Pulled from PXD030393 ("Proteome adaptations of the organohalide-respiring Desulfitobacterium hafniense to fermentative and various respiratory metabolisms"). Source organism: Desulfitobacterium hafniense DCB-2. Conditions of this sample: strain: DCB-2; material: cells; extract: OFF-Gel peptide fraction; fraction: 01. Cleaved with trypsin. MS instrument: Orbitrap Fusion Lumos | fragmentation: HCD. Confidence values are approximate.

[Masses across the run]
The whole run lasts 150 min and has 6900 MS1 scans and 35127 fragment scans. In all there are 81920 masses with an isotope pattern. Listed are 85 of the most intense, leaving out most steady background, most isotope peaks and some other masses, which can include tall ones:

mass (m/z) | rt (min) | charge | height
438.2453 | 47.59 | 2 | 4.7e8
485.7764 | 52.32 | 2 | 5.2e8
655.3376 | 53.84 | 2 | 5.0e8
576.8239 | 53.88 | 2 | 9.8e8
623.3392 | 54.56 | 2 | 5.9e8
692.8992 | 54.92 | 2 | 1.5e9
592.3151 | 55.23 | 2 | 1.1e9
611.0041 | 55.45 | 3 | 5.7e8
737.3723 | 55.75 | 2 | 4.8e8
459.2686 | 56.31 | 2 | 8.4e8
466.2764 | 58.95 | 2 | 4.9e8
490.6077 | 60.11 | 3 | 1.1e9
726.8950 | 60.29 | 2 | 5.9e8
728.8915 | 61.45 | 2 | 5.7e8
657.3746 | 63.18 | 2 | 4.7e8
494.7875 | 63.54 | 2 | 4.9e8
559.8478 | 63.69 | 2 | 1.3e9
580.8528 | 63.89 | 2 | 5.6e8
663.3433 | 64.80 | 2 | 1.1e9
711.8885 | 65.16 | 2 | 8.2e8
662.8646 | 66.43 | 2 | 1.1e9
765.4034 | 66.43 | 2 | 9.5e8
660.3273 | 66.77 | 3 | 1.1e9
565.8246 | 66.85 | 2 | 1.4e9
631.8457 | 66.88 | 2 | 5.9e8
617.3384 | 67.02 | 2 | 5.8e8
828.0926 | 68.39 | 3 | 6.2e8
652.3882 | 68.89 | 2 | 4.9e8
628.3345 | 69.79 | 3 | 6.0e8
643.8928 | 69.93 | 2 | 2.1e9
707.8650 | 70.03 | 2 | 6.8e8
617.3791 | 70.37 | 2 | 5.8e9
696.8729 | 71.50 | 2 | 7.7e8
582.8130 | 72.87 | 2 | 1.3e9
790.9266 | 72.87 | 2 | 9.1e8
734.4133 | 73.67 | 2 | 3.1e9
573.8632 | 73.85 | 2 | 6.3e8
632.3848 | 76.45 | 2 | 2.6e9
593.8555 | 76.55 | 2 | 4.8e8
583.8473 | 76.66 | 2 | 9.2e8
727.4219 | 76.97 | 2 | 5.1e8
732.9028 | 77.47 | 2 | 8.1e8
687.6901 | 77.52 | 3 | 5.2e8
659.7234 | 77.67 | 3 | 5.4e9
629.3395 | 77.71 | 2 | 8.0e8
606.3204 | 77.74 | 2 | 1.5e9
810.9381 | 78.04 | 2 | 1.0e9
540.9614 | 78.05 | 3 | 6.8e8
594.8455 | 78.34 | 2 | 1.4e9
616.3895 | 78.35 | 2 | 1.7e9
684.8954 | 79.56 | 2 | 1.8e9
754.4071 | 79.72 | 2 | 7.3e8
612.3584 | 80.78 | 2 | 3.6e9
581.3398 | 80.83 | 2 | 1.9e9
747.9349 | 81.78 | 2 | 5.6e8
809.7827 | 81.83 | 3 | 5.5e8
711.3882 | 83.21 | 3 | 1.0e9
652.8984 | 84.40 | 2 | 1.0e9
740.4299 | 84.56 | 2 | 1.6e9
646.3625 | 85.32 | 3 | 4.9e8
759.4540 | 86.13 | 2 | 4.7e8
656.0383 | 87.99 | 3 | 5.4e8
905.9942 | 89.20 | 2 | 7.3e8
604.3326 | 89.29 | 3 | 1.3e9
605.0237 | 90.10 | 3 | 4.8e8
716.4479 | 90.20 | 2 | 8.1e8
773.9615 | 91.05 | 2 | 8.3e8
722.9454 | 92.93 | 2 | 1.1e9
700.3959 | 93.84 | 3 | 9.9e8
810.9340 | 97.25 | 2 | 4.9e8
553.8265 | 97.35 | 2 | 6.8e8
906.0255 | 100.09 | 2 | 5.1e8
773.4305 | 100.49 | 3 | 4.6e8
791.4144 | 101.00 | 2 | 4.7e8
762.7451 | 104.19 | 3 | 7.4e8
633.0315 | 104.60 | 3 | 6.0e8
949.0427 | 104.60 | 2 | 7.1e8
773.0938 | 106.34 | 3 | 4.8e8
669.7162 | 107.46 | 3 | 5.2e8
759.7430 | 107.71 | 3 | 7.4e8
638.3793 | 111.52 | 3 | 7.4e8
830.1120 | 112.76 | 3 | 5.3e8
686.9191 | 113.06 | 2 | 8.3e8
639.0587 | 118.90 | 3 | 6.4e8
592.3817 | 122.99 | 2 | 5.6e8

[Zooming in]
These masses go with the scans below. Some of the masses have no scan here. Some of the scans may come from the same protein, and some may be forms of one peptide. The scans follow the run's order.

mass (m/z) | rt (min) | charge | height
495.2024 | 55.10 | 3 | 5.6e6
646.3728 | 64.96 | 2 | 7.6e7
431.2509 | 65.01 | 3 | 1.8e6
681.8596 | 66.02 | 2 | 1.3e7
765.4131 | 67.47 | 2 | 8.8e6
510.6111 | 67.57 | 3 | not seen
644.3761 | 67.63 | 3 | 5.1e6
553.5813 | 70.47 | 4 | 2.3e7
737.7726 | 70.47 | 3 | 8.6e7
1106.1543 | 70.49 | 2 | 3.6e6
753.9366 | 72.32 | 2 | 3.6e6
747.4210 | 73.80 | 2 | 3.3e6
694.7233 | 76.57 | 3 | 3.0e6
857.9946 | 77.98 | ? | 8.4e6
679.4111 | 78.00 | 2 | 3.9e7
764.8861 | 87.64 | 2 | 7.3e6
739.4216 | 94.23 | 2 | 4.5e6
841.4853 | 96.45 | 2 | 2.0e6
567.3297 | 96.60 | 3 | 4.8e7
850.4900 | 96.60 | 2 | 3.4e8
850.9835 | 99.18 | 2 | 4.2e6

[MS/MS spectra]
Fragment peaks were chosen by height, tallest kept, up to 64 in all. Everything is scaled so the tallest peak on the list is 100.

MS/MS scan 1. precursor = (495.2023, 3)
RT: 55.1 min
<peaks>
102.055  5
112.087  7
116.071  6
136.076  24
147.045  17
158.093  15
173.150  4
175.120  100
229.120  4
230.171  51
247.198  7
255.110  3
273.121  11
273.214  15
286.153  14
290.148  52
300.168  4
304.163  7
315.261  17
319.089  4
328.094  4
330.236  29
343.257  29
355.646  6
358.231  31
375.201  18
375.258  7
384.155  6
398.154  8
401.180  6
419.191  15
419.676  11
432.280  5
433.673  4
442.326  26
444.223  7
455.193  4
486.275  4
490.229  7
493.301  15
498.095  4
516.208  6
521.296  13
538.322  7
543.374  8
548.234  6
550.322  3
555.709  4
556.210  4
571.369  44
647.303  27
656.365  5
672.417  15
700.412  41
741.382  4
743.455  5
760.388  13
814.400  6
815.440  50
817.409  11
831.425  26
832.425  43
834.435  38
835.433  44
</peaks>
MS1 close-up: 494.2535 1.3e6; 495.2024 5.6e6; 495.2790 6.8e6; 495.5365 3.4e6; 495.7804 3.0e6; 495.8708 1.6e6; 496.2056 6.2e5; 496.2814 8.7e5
Peak labels: none made
Suggested sequence: no peptide assigned

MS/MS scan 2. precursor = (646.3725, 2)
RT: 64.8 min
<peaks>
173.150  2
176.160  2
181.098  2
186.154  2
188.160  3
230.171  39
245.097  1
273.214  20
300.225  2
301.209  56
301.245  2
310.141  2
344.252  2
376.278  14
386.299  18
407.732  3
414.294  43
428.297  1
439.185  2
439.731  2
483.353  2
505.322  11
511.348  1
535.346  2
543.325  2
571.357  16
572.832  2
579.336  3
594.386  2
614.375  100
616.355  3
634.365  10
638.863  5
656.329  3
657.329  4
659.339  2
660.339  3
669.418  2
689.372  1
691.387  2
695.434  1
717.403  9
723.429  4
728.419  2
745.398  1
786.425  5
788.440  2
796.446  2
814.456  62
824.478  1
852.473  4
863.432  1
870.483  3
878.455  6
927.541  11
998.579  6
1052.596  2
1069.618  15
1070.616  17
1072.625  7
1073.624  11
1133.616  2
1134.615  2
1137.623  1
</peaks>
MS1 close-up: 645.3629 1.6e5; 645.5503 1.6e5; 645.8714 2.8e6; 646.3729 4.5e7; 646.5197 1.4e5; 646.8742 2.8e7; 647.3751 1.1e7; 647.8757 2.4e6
Peak labels: 376.278 -> y1 +K[TMT6plex], 505.322 -> y2 +E, 634.365 -> y3 +E, 878.455 -> y5 +PM[Oxidation], 439.731 -> y5 2+, 301.209 -> b1 +[TMT6plex]-A, 414.294 -> b2 +L, 511.348 -> b3 +P, 616.355 -> y3-H2O, 717.403 -> y4-CH4SO, 814.456 -> y5-CH4SO, 407.732 -> y5-CH4SO 2+, 927.541 -> y6-CH4SO, 594.386 -> b4-CH4SO, 723.429 -> b5-CH4SO, 852.473 -> b6-CH4SO, 273.214 -> a1, 386.299 -> a2, 483.353 -> a3, 614.375 -> parent-CH4SO 2+, 230.171 -> cleaved tag
Suggested sequence: [TMT6plex]-ALPM[Oxidation]EEK[TMT6plex], probability 99%
Protein: Co-chaperonin GroES (groES, B8FNT6)

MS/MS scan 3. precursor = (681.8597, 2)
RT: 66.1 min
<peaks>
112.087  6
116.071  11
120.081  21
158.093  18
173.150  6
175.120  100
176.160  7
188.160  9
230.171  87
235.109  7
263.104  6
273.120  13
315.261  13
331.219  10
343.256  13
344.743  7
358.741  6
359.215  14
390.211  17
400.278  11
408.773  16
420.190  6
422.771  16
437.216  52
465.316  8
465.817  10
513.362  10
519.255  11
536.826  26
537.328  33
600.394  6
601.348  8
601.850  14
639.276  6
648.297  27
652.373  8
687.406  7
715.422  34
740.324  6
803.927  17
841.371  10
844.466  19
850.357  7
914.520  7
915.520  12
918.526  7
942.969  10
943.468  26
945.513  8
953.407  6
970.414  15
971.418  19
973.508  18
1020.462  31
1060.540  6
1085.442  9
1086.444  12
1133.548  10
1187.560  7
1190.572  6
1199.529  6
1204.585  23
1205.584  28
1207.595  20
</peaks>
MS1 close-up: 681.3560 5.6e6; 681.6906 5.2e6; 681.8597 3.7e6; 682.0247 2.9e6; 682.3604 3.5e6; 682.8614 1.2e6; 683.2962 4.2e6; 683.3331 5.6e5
Peak labels: 175.120 -> y1 +R, 390.211 -> y3 +SQ, 519.255 -> y4 +E, 648.297 -> y5 +E, 850.357 -> y7 +SD, 1020.462 -> y9 +GL, 343.256 -> b1 +[TMT6plex]-L, 400.278 -> b2 +G, 513.362 -> b3 +L, 600.394 -> b4 +S, 715.422 -> b5 +D, 844.466 -> b6 +E, 973.508 -> b7 +E, 1060.540 -> b8 +S, 158.093 -> y1-NH3, 315.261 -> a1, 945.513 -> a7, 112.087 -> immonium R-NH3, 230.171 -> cleaved tag
Suggested sequence: [TMT6plex]-LGLSDEESQR, probability 99%
Protein: Smf/DprA SLOG domain-containing protein (Dhaf_0674, B8FVV3)

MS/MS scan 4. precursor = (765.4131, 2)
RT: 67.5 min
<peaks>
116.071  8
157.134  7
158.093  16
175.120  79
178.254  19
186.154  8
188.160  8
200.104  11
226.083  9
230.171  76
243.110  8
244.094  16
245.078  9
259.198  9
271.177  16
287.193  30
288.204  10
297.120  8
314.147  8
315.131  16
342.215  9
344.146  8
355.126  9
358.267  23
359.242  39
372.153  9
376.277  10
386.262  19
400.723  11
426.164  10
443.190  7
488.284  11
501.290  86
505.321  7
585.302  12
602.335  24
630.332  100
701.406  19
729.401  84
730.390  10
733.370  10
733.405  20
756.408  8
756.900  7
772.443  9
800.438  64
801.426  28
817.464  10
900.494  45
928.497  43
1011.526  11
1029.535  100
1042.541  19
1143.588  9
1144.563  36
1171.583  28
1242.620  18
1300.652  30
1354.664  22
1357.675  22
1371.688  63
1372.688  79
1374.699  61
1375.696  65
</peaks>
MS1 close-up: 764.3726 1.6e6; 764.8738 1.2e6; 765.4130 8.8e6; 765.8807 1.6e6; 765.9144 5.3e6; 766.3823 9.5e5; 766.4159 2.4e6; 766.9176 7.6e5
Peak labels: 175.120 -> y1 +R, 288.204 -> y2 +L, 359.242 -> y3 +A, 488.284 -> y4 +E, 730.390 -> y6 +QN, 801.426 -> y7 +A, 900.494 -> y8 +V, 1029.535 -> y9 +E, 1144.563 -> y10 +D, 287.193 -> b1 +[TMT6plex]-G, 386.262 -> b2 +V, 501.290 -> b3 +D, 630.332 -> b4 +E, 729.401 -> b5 +V, 800.438 -> b6 +A, 928.497 -> b7 +Q, 1042.541 -> b8 +N, 1171.583 -> b9 +E, 1242.620 -> b10 +A, 158.093 -> y1-NH3, 271.177 -> y2-NH3, 342.215 -> y3-NH3, 585.302 -> y5-NH3, 1011.526 -> y9-H2O, 259.198 -> a1, 358.267 -> a2, 602.335 -> a4, 701.406 -> a5, 772.443 -> a6, 1143.588 -> a9, 756.408 -> parent-H2O 2+, 756.900 -> parent-NH3 2+, 200.104 -> int. AQ, 226.083 -> int. NE-H2O, 243.110 -> int. QN, 244.094 -> int. NE, 245.078 -> int. DE, 297.120 -> int. NEA-H2O, 314.147 -> int. AQN, 315.131 -> int. NEA, 344.146 -> int. VDE, 372.153 -> int. QNE, 443.190 -> int. AQNE, 230.171 -> cleaved tag
Suggested sequence: [TMT6plex]-GVDEVAQNEALR, probability 99%
Protein: Smf/DprA SLOG domain-containing protein (Dhaf_0674, B8FVV3)

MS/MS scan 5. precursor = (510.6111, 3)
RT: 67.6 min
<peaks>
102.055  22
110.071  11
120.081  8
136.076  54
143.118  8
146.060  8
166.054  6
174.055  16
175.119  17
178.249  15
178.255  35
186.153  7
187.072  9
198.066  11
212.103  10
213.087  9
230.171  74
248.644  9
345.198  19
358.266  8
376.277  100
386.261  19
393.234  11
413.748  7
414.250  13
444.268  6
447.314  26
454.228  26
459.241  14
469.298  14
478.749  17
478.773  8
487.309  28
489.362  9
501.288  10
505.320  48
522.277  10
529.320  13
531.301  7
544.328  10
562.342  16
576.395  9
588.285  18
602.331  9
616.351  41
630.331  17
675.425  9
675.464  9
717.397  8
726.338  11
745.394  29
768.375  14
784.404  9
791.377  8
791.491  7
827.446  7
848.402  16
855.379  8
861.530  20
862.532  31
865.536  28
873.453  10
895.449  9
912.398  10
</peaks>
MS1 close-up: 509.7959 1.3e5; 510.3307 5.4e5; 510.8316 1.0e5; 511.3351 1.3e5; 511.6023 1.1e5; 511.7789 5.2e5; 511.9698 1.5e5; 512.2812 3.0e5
Same neutral mass as scan 4, in a different charge state and at about the same time. The peaks in common include scan 4's b2, b3, b4 and y1.
Peak labels: 175.119 -> y1 +R, 602.331 -> y5, 386.261 -> b2 +[TMT6plex]-GV, 501.288 -> b3 +D, 630.331 -> b4 +E, 358.266 -> a2, 102.055 -> immonium E, 230.171 -> cleaved tag
Suggested sequence: [TMT6plex]-GVDEVAQNEALR, probability 90%
Protein: Smf/DprA SLOG domain-containing protein (Dhaf_0674, B8FVV3)

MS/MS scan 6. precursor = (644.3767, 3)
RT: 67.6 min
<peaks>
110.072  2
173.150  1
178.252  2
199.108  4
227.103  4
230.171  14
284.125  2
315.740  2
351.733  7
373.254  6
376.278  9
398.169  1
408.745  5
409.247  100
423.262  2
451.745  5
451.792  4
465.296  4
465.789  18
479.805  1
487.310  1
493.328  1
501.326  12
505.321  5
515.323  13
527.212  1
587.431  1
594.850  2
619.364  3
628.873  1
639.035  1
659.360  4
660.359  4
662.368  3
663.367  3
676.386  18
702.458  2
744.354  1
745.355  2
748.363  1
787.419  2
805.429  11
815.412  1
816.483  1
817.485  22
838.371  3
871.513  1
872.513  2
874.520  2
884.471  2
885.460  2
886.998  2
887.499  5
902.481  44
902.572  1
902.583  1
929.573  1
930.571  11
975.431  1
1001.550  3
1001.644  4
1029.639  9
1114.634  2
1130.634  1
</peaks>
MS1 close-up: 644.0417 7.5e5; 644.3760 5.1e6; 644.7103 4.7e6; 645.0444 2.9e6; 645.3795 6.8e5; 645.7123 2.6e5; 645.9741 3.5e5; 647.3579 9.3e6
Peak labels: 376.278 -> y1 +K[TMT6plex], 505.321 -> y2 +E, 619.364 -> y3 +N, 676.386 -> y4 +G, 805.429 -> y5 +E, 902.481 -> y6 +P, 451.745 -> y6 2+, 1001.550 -> y7 +V, 1114.634 -> y8 +I, 587.431 -> b1 +[TMT6plex]-K[TMT6plex], 702.458 -> b2 +D, 351.733 -> b2 2+, 817.485 -> b3 +D, 409.247 -> b3 2+, 930.571 -> b4 +I, 465.789 -> b4 2+, 1029.639 -> b5 +V, 515.323 -> b5 2+, 487.310 -> y2-H2O, 659.360 -> y4-NH3, 787.419 -> y5-H2O, 884.471 -> y6-H2O, 885.460 -> y6-NH3, 902.572 -> a4, 1001.644 -> a5, 199.108 -> int. PE-CO, 227.103 -> int. PE, 284.125 -> int. PEG, 398.169 -> int. PEGN, 527.212 -> int. PEGNE, 230.171 -> cleaved tag
Suggested sequence: [TMT6plex]-K[TMT6plex]DDIVPEGNEK[TMT6plex], probability 99%
Protein: Smf/DprA SLOG domain-containing protein (Dhaf_0674, B8FVV3)

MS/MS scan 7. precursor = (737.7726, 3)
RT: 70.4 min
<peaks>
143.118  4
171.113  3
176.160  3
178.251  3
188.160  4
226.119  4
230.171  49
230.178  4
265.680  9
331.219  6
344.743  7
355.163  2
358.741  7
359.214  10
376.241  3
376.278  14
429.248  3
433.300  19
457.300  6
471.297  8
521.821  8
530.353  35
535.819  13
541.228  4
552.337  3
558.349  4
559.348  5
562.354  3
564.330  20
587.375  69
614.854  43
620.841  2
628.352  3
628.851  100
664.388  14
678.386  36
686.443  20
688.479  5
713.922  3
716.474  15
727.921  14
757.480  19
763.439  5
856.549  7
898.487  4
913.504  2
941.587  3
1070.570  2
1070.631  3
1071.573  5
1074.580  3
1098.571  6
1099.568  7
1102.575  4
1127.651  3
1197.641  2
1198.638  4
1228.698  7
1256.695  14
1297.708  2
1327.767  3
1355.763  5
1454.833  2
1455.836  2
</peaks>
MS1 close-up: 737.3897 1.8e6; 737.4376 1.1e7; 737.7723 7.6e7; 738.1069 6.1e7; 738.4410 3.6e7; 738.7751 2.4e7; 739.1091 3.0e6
Peak labels: 376.278 -> y1 +K[TMT6plex], 433.300 -> y2 +G, 530.353 -> y3 +P, 265.680 -> y3 2+, 587.375 -> y4 +G, 686.443 -> y5 +V, 757.480 -> y6 +A, 856.549 -> y7 +V, 359.214 -> b1 +[TMT6plex]-E, 716.474 -> b2 +K[TMT6plex], 358.741 -> b2 2+, 941.587 -> b4 +PQ, 471.297 -> b4 2+, 1070.631 -> b5 +E, 535.819 -> b5 2+, 1127.651 -> b6 +G, 564.330 -> b6 2+, 1256.695 -> b7 +E, 628.851 -> b7 2+, 1355.763 -> b8 +V, 678.386 -> b8 2+, 1454.833 -> b9 +V, 727.921 -> b9 2+, 763.439 -> b10 2+ +A, 331.219 -> a1, 688.479 -> a2, 1228.698 -> a7, 1327.767 -> a8, 143.118 -> int. VA-CO, 171.113 -> int. VA, 226.119 -> int. PQ, 355.163 -> int. PQE, 541.228 -> int. PQEGE, 230.171 -> cleaved tag, 1455.836 -> b9 iso1
Suggested sequence: [TMT6plex]-EK[TMT6plex]PQEGEVVAVGPGK[TMT6plex], probability 99%
Protein: Co-chaperonin GroES (groES, B8FNT6)

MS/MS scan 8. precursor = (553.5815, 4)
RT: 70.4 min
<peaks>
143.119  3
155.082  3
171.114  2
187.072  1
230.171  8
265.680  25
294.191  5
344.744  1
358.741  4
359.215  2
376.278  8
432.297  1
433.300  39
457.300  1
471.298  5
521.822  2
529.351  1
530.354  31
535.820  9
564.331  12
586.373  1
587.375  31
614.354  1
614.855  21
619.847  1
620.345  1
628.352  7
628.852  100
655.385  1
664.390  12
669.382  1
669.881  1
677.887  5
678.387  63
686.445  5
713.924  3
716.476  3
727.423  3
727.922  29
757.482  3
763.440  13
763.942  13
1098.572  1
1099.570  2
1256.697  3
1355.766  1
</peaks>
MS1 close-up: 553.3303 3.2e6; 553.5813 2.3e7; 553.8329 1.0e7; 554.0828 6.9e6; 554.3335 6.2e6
Same neutral mass as scan 7, at another charge and at about the same time. The peaks in common include that scan's b10 2+, y1, y2, y3, y3 2+, y4, y5 and y6.
Peak labels: 376.278 -> y1 +K[TMT6plex], 433.300 -> y2 +G, 530.354 -> y3 +P, 265.680 -> y3 2+, 587.375 -> y4 +G, 294.191 -> y4 2+, 686.445 -> y5 +V, 757.482 -> y6 +A, 359.215 -> b1 +[TMT6plex]-E, 716.476 -> b2 +K[TMT6plex], 358.741 -> b2 2+, 471.298 -> b4 2+ +PQ, 535.820 -> b5 2+ +E, 564.331 -> b6 2+ +G, 1256.697 -> b7 +E, 628.852 -> b7 2+, 1355.766 -> b8 +V, 678.387 -> b8 2+, 727.922 -> b9 2+ +V, 763.440 -> b10 2+ +A, 619.847 -> b7-H2O 2+, 620.345 -> b7-NH3 2+, 669.382 -> b8-H2O 2+, 143.119 -> int. VA-CO, 155.082 -> int. GP, 171.114 -> int. VA, 187.072 -> int. EG, 230.171 -> cleaved tag, 669.881 -> b8-H2O 2+ iso1, 763.942 -> b10 2+ iso1
Suggested sequence: [TMT6plex]-EK[TMT6plex]PQEGEVVAVGPGK[TMT6plex], probability 99%
Protein: Co-chaperonin GroES (groES, B8FNT6)

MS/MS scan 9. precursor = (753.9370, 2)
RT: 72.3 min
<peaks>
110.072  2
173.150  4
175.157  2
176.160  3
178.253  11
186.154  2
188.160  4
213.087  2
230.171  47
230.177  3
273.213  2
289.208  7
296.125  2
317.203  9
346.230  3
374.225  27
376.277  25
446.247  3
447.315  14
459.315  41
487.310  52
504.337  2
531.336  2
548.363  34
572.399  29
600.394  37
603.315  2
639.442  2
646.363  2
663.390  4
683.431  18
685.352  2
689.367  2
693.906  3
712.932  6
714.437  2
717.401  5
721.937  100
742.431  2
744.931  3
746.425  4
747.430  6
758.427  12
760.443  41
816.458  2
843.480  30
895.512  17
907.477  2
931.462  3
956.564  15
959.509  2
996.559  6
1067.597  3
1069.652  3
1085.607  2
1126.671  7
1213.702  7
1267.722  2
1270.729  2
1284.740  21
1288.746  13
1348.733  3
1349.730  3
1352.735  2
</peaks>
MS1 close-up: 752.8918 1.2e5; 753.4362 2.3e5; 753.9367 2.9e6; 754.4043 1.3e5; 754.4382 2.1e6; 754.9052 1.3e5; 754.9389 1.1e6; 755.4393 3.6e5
Peak labels: 376.277 -> y1 +K[TMT6plex], 447.315 -> y2 +A, 548.363 -> y3 +T, 663.390 -> y4 +D, 760.443 -> y5 +P, 907.477 -> y6 +M[Oxidation], 317.203 -> b1 +[TMT6plex]-S, 374.225 -> b2 +G, 487.310 -> b3 +I, 600.394 -> b4 +I, 747.430 -> b5 +M[Oxidation], 959.509 -> b7 +PD, 531.336 -> y3-NH3, 646.363 -> y4-NH3, 742.431 -> y5-H2O, 843.480 -> y6-CH4SO, 956.564 -> y7-CH4SO, 1069.652 -> y8-CH4SO, 1126.671 -> y9-CH4SO, 683.431 -> b5-CH4SO, 895.512 -> b7-CH4SO, 996.559 -> b8-CH4SO, 1067.597 -> b9-CH4SO, 289.208 -> a1, 346.230 -> a2, 459.315 -> a3, 572.399 -> a4, 721.937 -> parent-CH4SO 2+, 744.931 -> parent-H2O 2+, 213.087 -> int. PD, 230.171 -> cleaved tag
Suggested sequence: [TMT6plex]-SGIIM[Oxidation]PDTAK[TMT6plex], probability 99%
Protein: Co-chaperonin GroES (groES, B8FNT6)

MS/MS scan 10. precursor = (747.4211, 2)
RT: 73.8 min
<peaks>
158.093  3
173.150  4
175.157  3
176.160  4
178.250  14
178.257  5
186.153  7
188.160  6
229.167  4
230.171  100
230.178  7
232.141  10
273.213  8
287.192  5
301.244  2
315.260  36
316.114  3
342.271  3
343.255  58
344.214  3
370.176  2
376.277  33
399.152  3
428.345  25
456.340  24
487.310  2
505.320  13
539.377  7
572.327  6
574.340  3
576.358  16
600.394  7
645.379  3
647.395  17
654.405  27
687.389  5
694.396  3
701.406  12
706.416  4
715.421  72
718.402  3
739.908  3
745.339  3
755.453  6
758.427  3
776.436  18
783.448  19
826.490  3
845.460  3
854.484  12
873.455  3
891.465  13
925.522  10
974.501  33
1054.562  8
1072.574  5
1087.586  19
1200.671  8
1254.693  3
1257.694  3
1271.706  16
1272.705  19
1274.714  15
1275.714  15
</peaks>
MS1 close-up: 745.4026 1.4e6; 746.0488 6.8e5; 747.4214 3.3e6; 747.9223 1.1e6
Peak labels: 376.277 -> y1 +K[TMT6plex], 505.320 -> y2 +E, 576.358 -> y3 +A, 647.395 -> y4 +A, 776.436 -> y5 +E, 891.465 -> y6 +D, 343.255 -> b1 +[TMT6plex]-L, 456.340 -> b2 +I, 718.402 -> b4 +M[Oxidation]D, 487.310 -> y2-H2O, 758.427 -> y5-H2O, 873.455 -> y6-H2O, 974.501 -> y7-CH4SO, 1087.586 -> y8-CH4SO, 539.377 -> b3-CH4SO, 654.405 -> b4-CH4SO, 783.448 -> b5-CH4SO, 854.484 -> b6-CH4SO, 925.522 -> b7-CH4SO, 1054.562 -> b8-CH4SO, 315.260 -> a1, 428.345 -> a2, 715.421 -> parent-CH4SO 2+, 316.114 -> int. DEA, 230.171 -> cleaved tag
Suggested sequence: [TMT6plex]-LIM[Oxidation]DEAAEK[TMT6plex], probability 99%
Protein: DUF4367 domain-containing protein (Dhaf_3329, B8G2J7)

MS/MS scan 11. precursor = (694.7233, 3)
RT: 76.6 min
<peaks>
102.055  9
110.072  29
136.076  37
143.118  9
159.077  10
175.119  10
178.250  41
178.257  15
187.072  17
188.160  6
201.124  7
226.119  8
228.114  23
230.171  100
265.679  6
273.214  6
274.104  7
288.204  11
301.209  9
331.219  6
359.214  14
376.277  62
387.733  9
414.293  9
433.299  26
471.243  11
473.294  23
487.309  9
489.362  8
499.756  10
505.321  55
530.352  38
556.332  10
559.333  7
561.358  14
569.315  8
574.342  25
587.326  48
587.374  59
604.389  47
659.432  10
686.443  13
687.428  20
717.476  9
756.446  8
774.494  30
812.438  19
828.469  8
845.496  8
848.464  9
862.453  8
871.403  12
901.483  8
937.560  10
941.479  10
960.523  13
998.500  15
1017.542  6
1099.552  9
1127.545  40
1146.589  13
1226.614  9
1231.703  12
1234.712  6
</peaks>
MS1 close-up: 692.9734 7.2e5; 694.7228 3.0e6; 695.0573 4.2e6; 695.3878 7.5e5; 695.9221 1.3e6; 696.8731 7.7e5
Relative to scan 7, the neutral mass is about 129.15 Da lighter. Recurring here: scan 7's b1, y1, y2, y3, y3 2+, y4 and y5. Shifted by that mass, divided by the ion's charge: scan 7's b2 to 587.326, b4 to 812.438, b5 to 941.479, b5 2+ to 471.243, b6 to 998.500.
Peak labels: 376.277 -> y1 +K[TMT6plex], 433.299 -> y2 +G, 530.352 -> y3 +P, 265.679 -> y3 2+, 587.374 -> y4 +G, 686.443 -> y5 +V, 359.214 -> b1 +[TMT6plex]-E, 587.326 -> b2 +K[Succinyl], 812.438 -> b4 +PQ, 941.479 -> b5 +E, 471.243 -> b5 2+, 998.500 -> b6 +G, 499.756 -> b6 2+, 1127.545 -> b7 +E, 1226.614 -> b8 +V, 569.315 -> b2-H2O, 331.219 -> a1, 559.333 -> a2, 1099.552 -> a7, 102.055 -> immonium E, 230.171 -> cleaved tag
Suggested sequence: [TMT6plex]-EK[Succinyl]PQEGEVVAVGPGK[TMT6plex], probability 90%
Protein: Co-chaperonin GroES (groES, B8FNT6)

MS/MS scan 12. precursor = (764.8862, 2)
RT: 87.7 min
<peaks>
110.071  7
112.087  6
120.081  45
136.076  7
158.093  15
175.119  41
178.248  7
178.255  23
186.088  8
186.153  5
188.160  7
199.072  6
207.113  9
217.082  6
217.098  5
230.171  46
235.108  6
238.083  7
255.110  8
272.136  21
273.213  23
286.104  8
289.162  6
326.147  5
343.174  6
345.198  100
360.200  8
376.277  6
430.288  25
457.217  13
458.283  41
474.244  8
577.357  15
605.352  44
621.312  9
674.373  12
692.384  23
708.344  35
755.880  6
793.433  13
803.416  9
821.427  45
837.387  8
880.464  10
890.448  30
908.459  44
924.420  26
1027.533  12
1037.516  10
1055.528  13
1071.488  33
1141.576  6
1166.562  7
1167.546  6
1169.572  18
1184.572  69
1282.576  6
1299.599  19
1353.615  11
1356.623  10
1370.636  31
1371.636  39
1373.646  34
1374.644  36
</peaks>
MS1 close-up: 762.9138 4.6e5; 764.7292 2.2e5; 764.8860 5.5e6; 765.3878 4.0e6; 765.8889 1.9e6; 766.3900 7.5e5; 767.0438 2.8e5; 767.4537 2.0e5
Peak labels: 175.119 -> y1 +R, 289.162 -> y2 +N, 360.200 -> y3 +A, 474.244 -> y4 +N, 621.312 -> y5 +F, 708.344 -> y6 +S, 837.387 -> y7 +E, 924.420 -> y8 +S, 1071.488 -> y9 +F, 1184.572 -> y10 +L, 345.198 -> b1 +[TMT6plex]-D, 458.283 -> b2 +L, 605.352 -> b3 +F, 692.384 -> b4 +S, 821.427 -> b5 +E, 908.459 -> b6 +S, 1055.528 -> b7 +F, 1169.572 -> b8 +N, 158.093 -> y1-NH3, 272.136 -> y2-NH3, 343.174 -> y3-NH3, 457.217 -> y4-NH3, 1166.562 -> y10-H2O, 1167.546 -> y10-NH3, 674.373 -> b4-H2O, 803.416 -> b5-H2O, 890.448 -> b6-H2O, 1037.516 -> b7-H2O, 430.288 -> a2, 577.357 -> a3, 793.433 -> a5, 880.464 -> a6, 1027.533 -> a7, 1141.576 -> a8, 755.880 -> parent-H2O 2+, 186.088 -> int. NA, 199.072 -> int. SE-H2O, 207.113 -> int. FS-CO, 217.082 -> int. SE, 217.098 -> int. FS-H2O, 235.108 -> int. FS, 112.087 -> immonium R-NH3, 120.081 -> immonium F, 230.171 -> cleaved tag
Suggested sequence: [TMT6plex]-DLFSESFNANR, probability 99%
Protein: Smf/DprA SLOG domain-containing protein (Dhaf_0674, B8FVV3)

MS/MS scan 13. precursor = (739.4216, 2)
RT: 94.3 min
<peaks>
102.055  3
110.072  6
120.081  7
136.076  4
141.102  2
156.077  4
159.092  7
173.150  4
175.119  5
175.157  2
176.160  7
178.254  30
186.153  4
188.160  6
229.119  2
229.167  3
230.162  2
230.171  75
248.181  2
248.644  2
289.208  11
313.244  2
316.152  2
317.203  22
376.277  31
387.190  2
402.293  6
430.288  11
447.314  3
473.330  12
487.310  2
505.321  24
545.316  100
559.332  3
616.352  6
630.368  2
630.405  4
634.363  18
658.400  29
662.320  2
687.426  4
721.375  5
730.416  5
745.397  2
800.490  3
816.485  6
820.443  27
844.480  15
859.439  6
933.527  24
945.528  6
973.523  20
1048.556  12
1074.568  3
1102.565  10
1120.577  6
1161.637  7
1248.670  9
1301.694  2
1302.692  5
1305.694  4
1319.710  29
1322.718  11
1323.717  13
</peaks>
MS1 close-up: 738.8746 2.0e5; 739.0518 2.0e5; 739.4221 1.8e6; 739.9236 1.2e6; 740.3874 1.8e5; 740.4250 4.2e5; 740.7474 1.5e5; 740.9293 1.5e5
Peak labels: 376.277 -> y1 +K[TMT6plex], 505.321 -> y2 +E, 634.363 -> y3 +E, 820.443 -> y4 +W, 933.527 -> y5 +I, 1048.556 -> y6 +D, 1161.637 -> y7 +L, 317.203 -> b1 +[TMT6plex]-S, 430.288 -> b2 +L, 545.316 -> b3 +D, 658.400 -> b4 +I, 844.480 -> b5 +W, 973.523 -> b6 +E, 1102.565 -> b7 +E, 487.310 -> y2-H2O, 616.352 -> y3-H2O, 289.208 -> a1, 402.293 -> a2, 630.405 -> a4, 816.485 -> a5, 945.528 -> a6, 1074.568 -> a7, 730.416 -> parent-H2O 2+, 229.119 -> int. LD, 102.055 -> immonium E, 159.092 -> immonium W, 230.171 -> cleaved tag
Suggested sequence: [TMT6plex]-SLDIWEEK[TMT6plex], probability 99%
Protein: Prephenate dehydrogenase (Dhaf_3393, B8FPH9)

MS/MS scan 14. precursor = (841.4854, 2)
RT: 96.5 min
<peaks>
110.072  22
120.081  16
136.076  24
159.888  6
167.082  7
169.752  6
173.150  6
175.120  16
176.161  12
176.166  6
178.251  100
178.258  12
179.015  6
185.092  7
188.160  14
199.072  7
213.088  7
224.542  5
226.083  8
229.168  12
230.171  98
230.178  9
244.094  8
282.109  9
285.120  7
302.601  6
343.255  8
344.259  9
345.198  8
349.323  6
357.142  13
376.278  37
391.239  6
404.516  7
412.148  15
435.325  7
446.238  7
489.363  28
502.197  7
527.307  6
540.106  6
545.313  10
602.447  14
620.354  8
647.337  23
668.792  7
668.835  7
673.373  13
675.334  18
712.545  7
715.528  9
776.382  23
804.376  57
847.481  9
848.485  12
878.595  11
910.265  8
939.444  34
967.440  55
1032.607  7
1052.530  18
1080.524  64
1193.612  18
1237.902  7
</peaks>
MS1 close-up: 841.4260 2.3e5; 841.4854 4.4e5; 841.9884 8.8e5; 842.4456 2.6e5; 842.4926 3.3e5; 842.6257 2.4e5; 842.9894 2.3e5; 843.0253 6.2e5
Peak labels: 376.278 -> y1 +K[TMT6plex], 489.363 -> y2 +L, 602.447 -> y3 +I, 715.528 -> y4 +L, 878.595 -> y5 +Y, 675.334 -> b4, 804.376 -> b5 +E, 967.440 -> b6 +Y, 1080.524 -> b7 +L, 1193.612 -> b8 +I, 647.337 -> a4, 776.382 -> a5, 939.444 -> a6, 1052.530 -> a7, 412.148 -> int. D[Dehydrated]GQE, 136.076 -> immonium Y, 230.171 -> cleaved tag
Suggested sequence: [TMT6plex]-YD[Dehydrated]GQEYLILK[TMT6plex], probability 85%
Protein: Co-chaperonin GroES (groES, B8FNT6)

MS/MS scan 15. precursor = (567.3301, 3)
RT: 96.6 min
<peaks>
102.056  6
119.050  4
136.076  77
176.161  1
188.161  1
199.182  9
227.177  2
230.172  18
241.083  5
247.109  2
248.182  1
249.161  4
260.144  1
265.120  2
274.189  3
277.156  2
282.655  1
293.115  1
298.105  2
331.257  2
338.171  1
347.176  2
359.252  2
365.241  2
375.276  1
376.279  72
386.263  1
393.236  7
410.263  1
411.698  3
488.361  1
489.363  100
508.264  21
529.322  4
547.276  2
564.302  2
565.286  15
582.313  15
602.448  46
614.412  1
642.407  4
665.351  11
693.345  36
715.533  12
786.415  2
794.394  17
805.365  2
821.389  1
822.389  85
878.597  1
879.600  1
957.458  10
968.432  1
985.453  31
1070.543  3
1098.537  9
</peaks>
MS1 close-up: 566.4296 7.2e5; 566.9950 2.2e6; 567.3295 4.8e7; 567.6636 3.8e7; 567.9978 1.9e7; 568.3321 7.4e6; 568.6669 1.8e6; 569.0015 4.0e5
Compared with scan 14, this peptide measures about 18.01 Da heavier. Shared peaks include that scan's y1, y2, y3, y4 and y5. Moved by the same mass: scan 14's b4 to 693.345, b5 to 822.389, b6 to 985.453, b7 to 1098.537.
Peak labels: 376.279 -> y1 +K[TMT6plex], 489.363 -> y2 +L, 602.448 -> y3 +I, 715.533 -> y4 +L, 878.597 -> y5 +Y, 393.236 -> b1 +[TMT6plex]-Y, 508.264 -> b2 +D, 565.286 -> b3 +G, 693.345 -> b4 +Q, 822.389 -> b5 +E, 985.453 -> b6 +Y, 1098.537 -> b7 +L, 359.252 -> y1-NH3, 547.276 -> b3-H2O, 805.365 -> b5-NH3, 968.432 -> b6-NH3, 365.241 -> a1, 665.351 -> a4, 794.394 -> a5, 957.458 -> a6, 1070.543 -> a7, 199.182 -> int. LI-CO, 227.177 -> int. LI, 249.161 -> int. YL-CO, 265.120 -> int. EY-CO, 277.156 -> int. YL, 293.115 -> int. EY, 102.056 -> immonium E, 136.076 -> immonium Y, 230.172 -> cleaved tag, 879.600 -> y5 iso1
Suggested sequence: [TMT6plex]-YDGQEYLILK[TMT6plex], probability 99%
Protein: Co-chaperonin GroES (groES, B8FNT6)

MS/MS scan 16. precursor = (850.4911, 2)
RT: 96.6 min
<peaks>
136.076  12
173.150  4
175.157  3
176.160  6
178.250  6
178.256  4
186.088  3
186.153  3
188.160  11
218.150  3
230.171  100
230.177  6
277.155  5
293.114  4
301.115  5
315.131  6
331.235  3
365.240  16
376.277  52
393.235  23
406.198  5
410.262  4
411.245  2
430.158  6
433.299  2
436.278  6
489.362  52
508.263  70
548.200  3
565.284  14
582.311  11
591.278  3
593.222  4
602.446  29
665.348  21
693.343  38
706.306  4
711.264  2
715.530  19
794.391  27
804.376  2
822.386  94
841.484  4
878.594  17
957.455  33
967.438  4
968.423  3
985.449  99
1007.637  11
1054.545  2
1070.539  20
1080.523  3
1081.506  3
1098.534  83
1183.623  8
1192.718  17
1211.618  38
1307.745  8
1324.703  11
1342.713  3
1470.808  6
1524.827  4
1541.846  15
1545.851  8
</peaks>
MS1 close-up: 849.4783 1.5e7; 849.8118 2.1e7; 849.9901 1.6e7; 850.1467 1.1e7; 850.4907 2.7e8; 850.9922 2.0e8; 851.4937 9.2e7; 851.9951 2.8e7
The same neutral mass as scan 15, at another charge and at about the same time. Recurring here: that scan's b5, b6, b7, y1, y2, y3, y4 and y5.
Peak labels: 376.277 -> y1 +K[TMT6plex], 489.362 -> y2 +L, 602.446 -> y3 +I, 715.530 -> y4 +L, 878.594 -> y5 +Y, 1007.637 -> y6 +E, 1192.718 -> y8 +GQ, 1307.745 -> y9 +D, 393.235 -> b1 +[TMT6plex]-Y, 508.263 -> b2 +D, 565.284 -> b3 +G, 693.343 -> b4 +Q, 822.386 -> b5 +E, 985.449 -> b6 +Y, 1098.534 -> b7 +L, 1211.618 -> b8 +I, 1324.703 -> b9 +L, 804.376 -> b5-H2O, 967.438 -> b6-H2O, 968.423 -> b6-NH3, 1080.523 -> b7-H2O, 1081.506 -> b7-NH3, 365.240 -> a1, 665.348 -> a4, 794.391 -> a5, 957.455 -> a6, 1070.539 -> a7, 1183.623 -> a8, 841.484 -> parent-H2O 2+, 186.088 -> int. GQ, 277.155 -> int. YL, 293.114 -> int. EY, 301.115 -> int. DGQ, 315.131 -> int. GQE, 406.198 -> int. EYL, 430.158 -> int. DGQE, 136.076 -> immonium Y, 230.171 -> cleaved tag
Suggested sequence: [TMT6plex]-YDGQEYLILK[TMT6plex], probability 99%
Protein: Co-chaperonin GroES (groES, B8FNT6)

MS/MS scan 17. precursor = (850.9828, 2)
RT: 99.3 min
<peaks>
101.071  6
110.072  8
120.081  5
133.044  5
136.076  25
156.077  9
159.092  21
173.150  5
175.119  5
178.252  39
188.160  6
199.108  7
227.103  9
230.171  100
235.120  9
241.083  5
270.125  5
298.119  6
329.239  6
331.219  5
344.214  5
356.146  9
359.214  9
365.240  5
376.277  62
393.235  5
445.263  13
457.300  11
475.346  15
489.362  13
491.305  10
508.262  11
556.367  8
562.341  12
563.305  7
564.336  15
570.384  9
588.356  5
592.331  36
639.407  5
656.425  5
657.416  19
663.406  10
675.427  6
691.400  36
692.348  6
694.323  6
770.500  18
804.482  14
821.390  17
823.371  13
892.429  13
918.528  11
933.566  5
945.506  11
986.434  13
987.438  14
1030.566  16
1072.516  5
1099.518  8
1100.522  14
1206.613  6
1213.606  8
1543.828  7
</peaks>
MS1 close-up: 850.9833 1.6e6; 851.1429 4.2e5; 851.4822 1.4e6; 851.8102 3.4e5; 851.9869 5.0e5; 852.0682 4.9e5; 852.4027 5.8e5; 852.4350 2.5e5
Compared with scan 15, the neutral mass is about 0.98 Da heavier. The peaks in common include that scan's b1, b2, y1 and y2. Shifted by that mass: scan 15's b4 to 694.323, b5 to 823.371, b6 to 986.434, b7 to 1099.518.
Peak labels: 376.277 -> y1 +K[TMT6plex], 489.362 -> y2 +L, 393.235 -> b1 +[TMT6plex]-Y, 508.262 -> b2 +D, 694.323 -> b4 +GQ[Deamidated], 823.371 -> b5 +E, 986.434 -> b6 +Y, 1099.518 -> b7 +L, 365.240 -> a1, 136.076 -> immonium Y, 230.171 -> cleaved tag, 987.438 -> b6 iso1
Suggested sequence: [TMT6plex]-YDGQ[Deamidated]EYLILK[TMT6plex], probability 98%
Protein: Co-chaperonin GroES (groES, B8FNT6)

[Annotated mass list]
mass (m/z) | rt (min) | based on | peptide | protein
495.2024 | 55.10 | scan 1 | not assigned | -
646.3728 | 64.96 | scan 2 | [TMT6plex]-ALPM[Oxidation]EEK[TMT6plex] | groES
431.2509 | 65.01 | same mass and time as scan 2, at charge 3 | [TMT6plex]-ALPM[Oxidation]EEK[TMT6plex] | groES
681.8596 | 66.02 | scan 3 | [TMT6plex]-LGLSDEESQR | Smf/DprA SLOG domain-containing protein (B8FVV3)
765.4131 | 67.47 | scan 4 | [TMT6plex]-GVDEVAQNEALR | Smf/DprA SLOG domain-containing protein (B8FVV3)
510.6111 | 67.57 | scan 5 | [TMT6plex]-GVDEVAQNEALR | Smf/DprA SLOG domain-containing protein (B8FVV3)
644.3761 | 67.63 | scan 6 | [TMT6plex]-K[TMT6plex]DDIVPEGNEK[TMT6plex] | Smf/DprA SLOG domain-containing protein (B8FVV3)
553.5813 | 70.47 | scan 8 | [TMT6plex]-EK[TMT6plex]PQEGEVVAVGPGK[TMT6plex] | groES
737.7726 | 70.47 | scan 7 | [TMT6plex]-EK[TMT6plex]PQEGEVVAVGPGK[TMT6plex] | groES
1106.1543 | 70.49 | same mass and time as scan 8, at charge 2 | [TMT6plex]-EK[TMT6plex]PQEGEVVAVGPGK[TMT6plex] | groES
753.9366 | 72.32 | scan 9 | [TMT6plex]-SGIIM[Oxidation]PDTAK[TMT6plex] | groES
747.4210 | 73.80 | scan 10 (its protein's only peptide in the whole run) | [TMT6plex]-LIM[Oxidation]DEAAEK[TMT6plex] | DUF4367 domain-containing protein (B8G2J7) (rests on one peptide)
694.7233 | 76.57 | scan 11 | [TMT6plex]-EK[Succinyl]PQEGEVVAVGPGK[TMT6plex] | groES
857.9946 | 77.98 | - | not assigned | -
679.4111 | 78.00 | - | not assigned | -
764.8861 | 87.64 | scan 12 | [TMT6plex]-DLFSESFNANR | Smf/DprA SLOG domain-containing protein (B8FVV3)
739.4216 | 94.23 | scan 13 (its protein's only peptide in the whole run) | [TMT6plex]-SLDIWEEK[TMT6plex] | Prephenate dehydrogenase (B8FPH9) (rests on one peptide)
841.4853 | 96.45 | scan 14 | [TMT6plex]-YD[Dehydrated]GQEYLILK[TMT6plex] | groES
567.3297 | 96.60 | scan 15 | [TMT6plex]-YDGQEYLILK[TMT6plex] | groES
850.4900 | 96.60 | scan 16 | [TMT6plex]-YDGQEYLILK[TMT6plex] | groES
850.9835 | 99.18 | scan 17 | [TMT6plex]-YDGQ[Deamidated]EYLILK[TMT6plex] | groES

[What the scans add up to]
- Scans 2, 7, 8, 9, 11, 14, 15, 16 and 17: 4 peptides of Co-chaperonin GroES (groES, B8FNT6). These scans cover residues 14-20, 23-47 and 76-85 of its 94 residues.
- Scans 3, 4, 5, 6 and 12: 4 peptides of Smf/DprA SLOG domain-containing protein (Dhaf_0674, B8FVV3). These scans cover residues 66-75, 175-186, 279-289 and 302-312 of its 413 residues.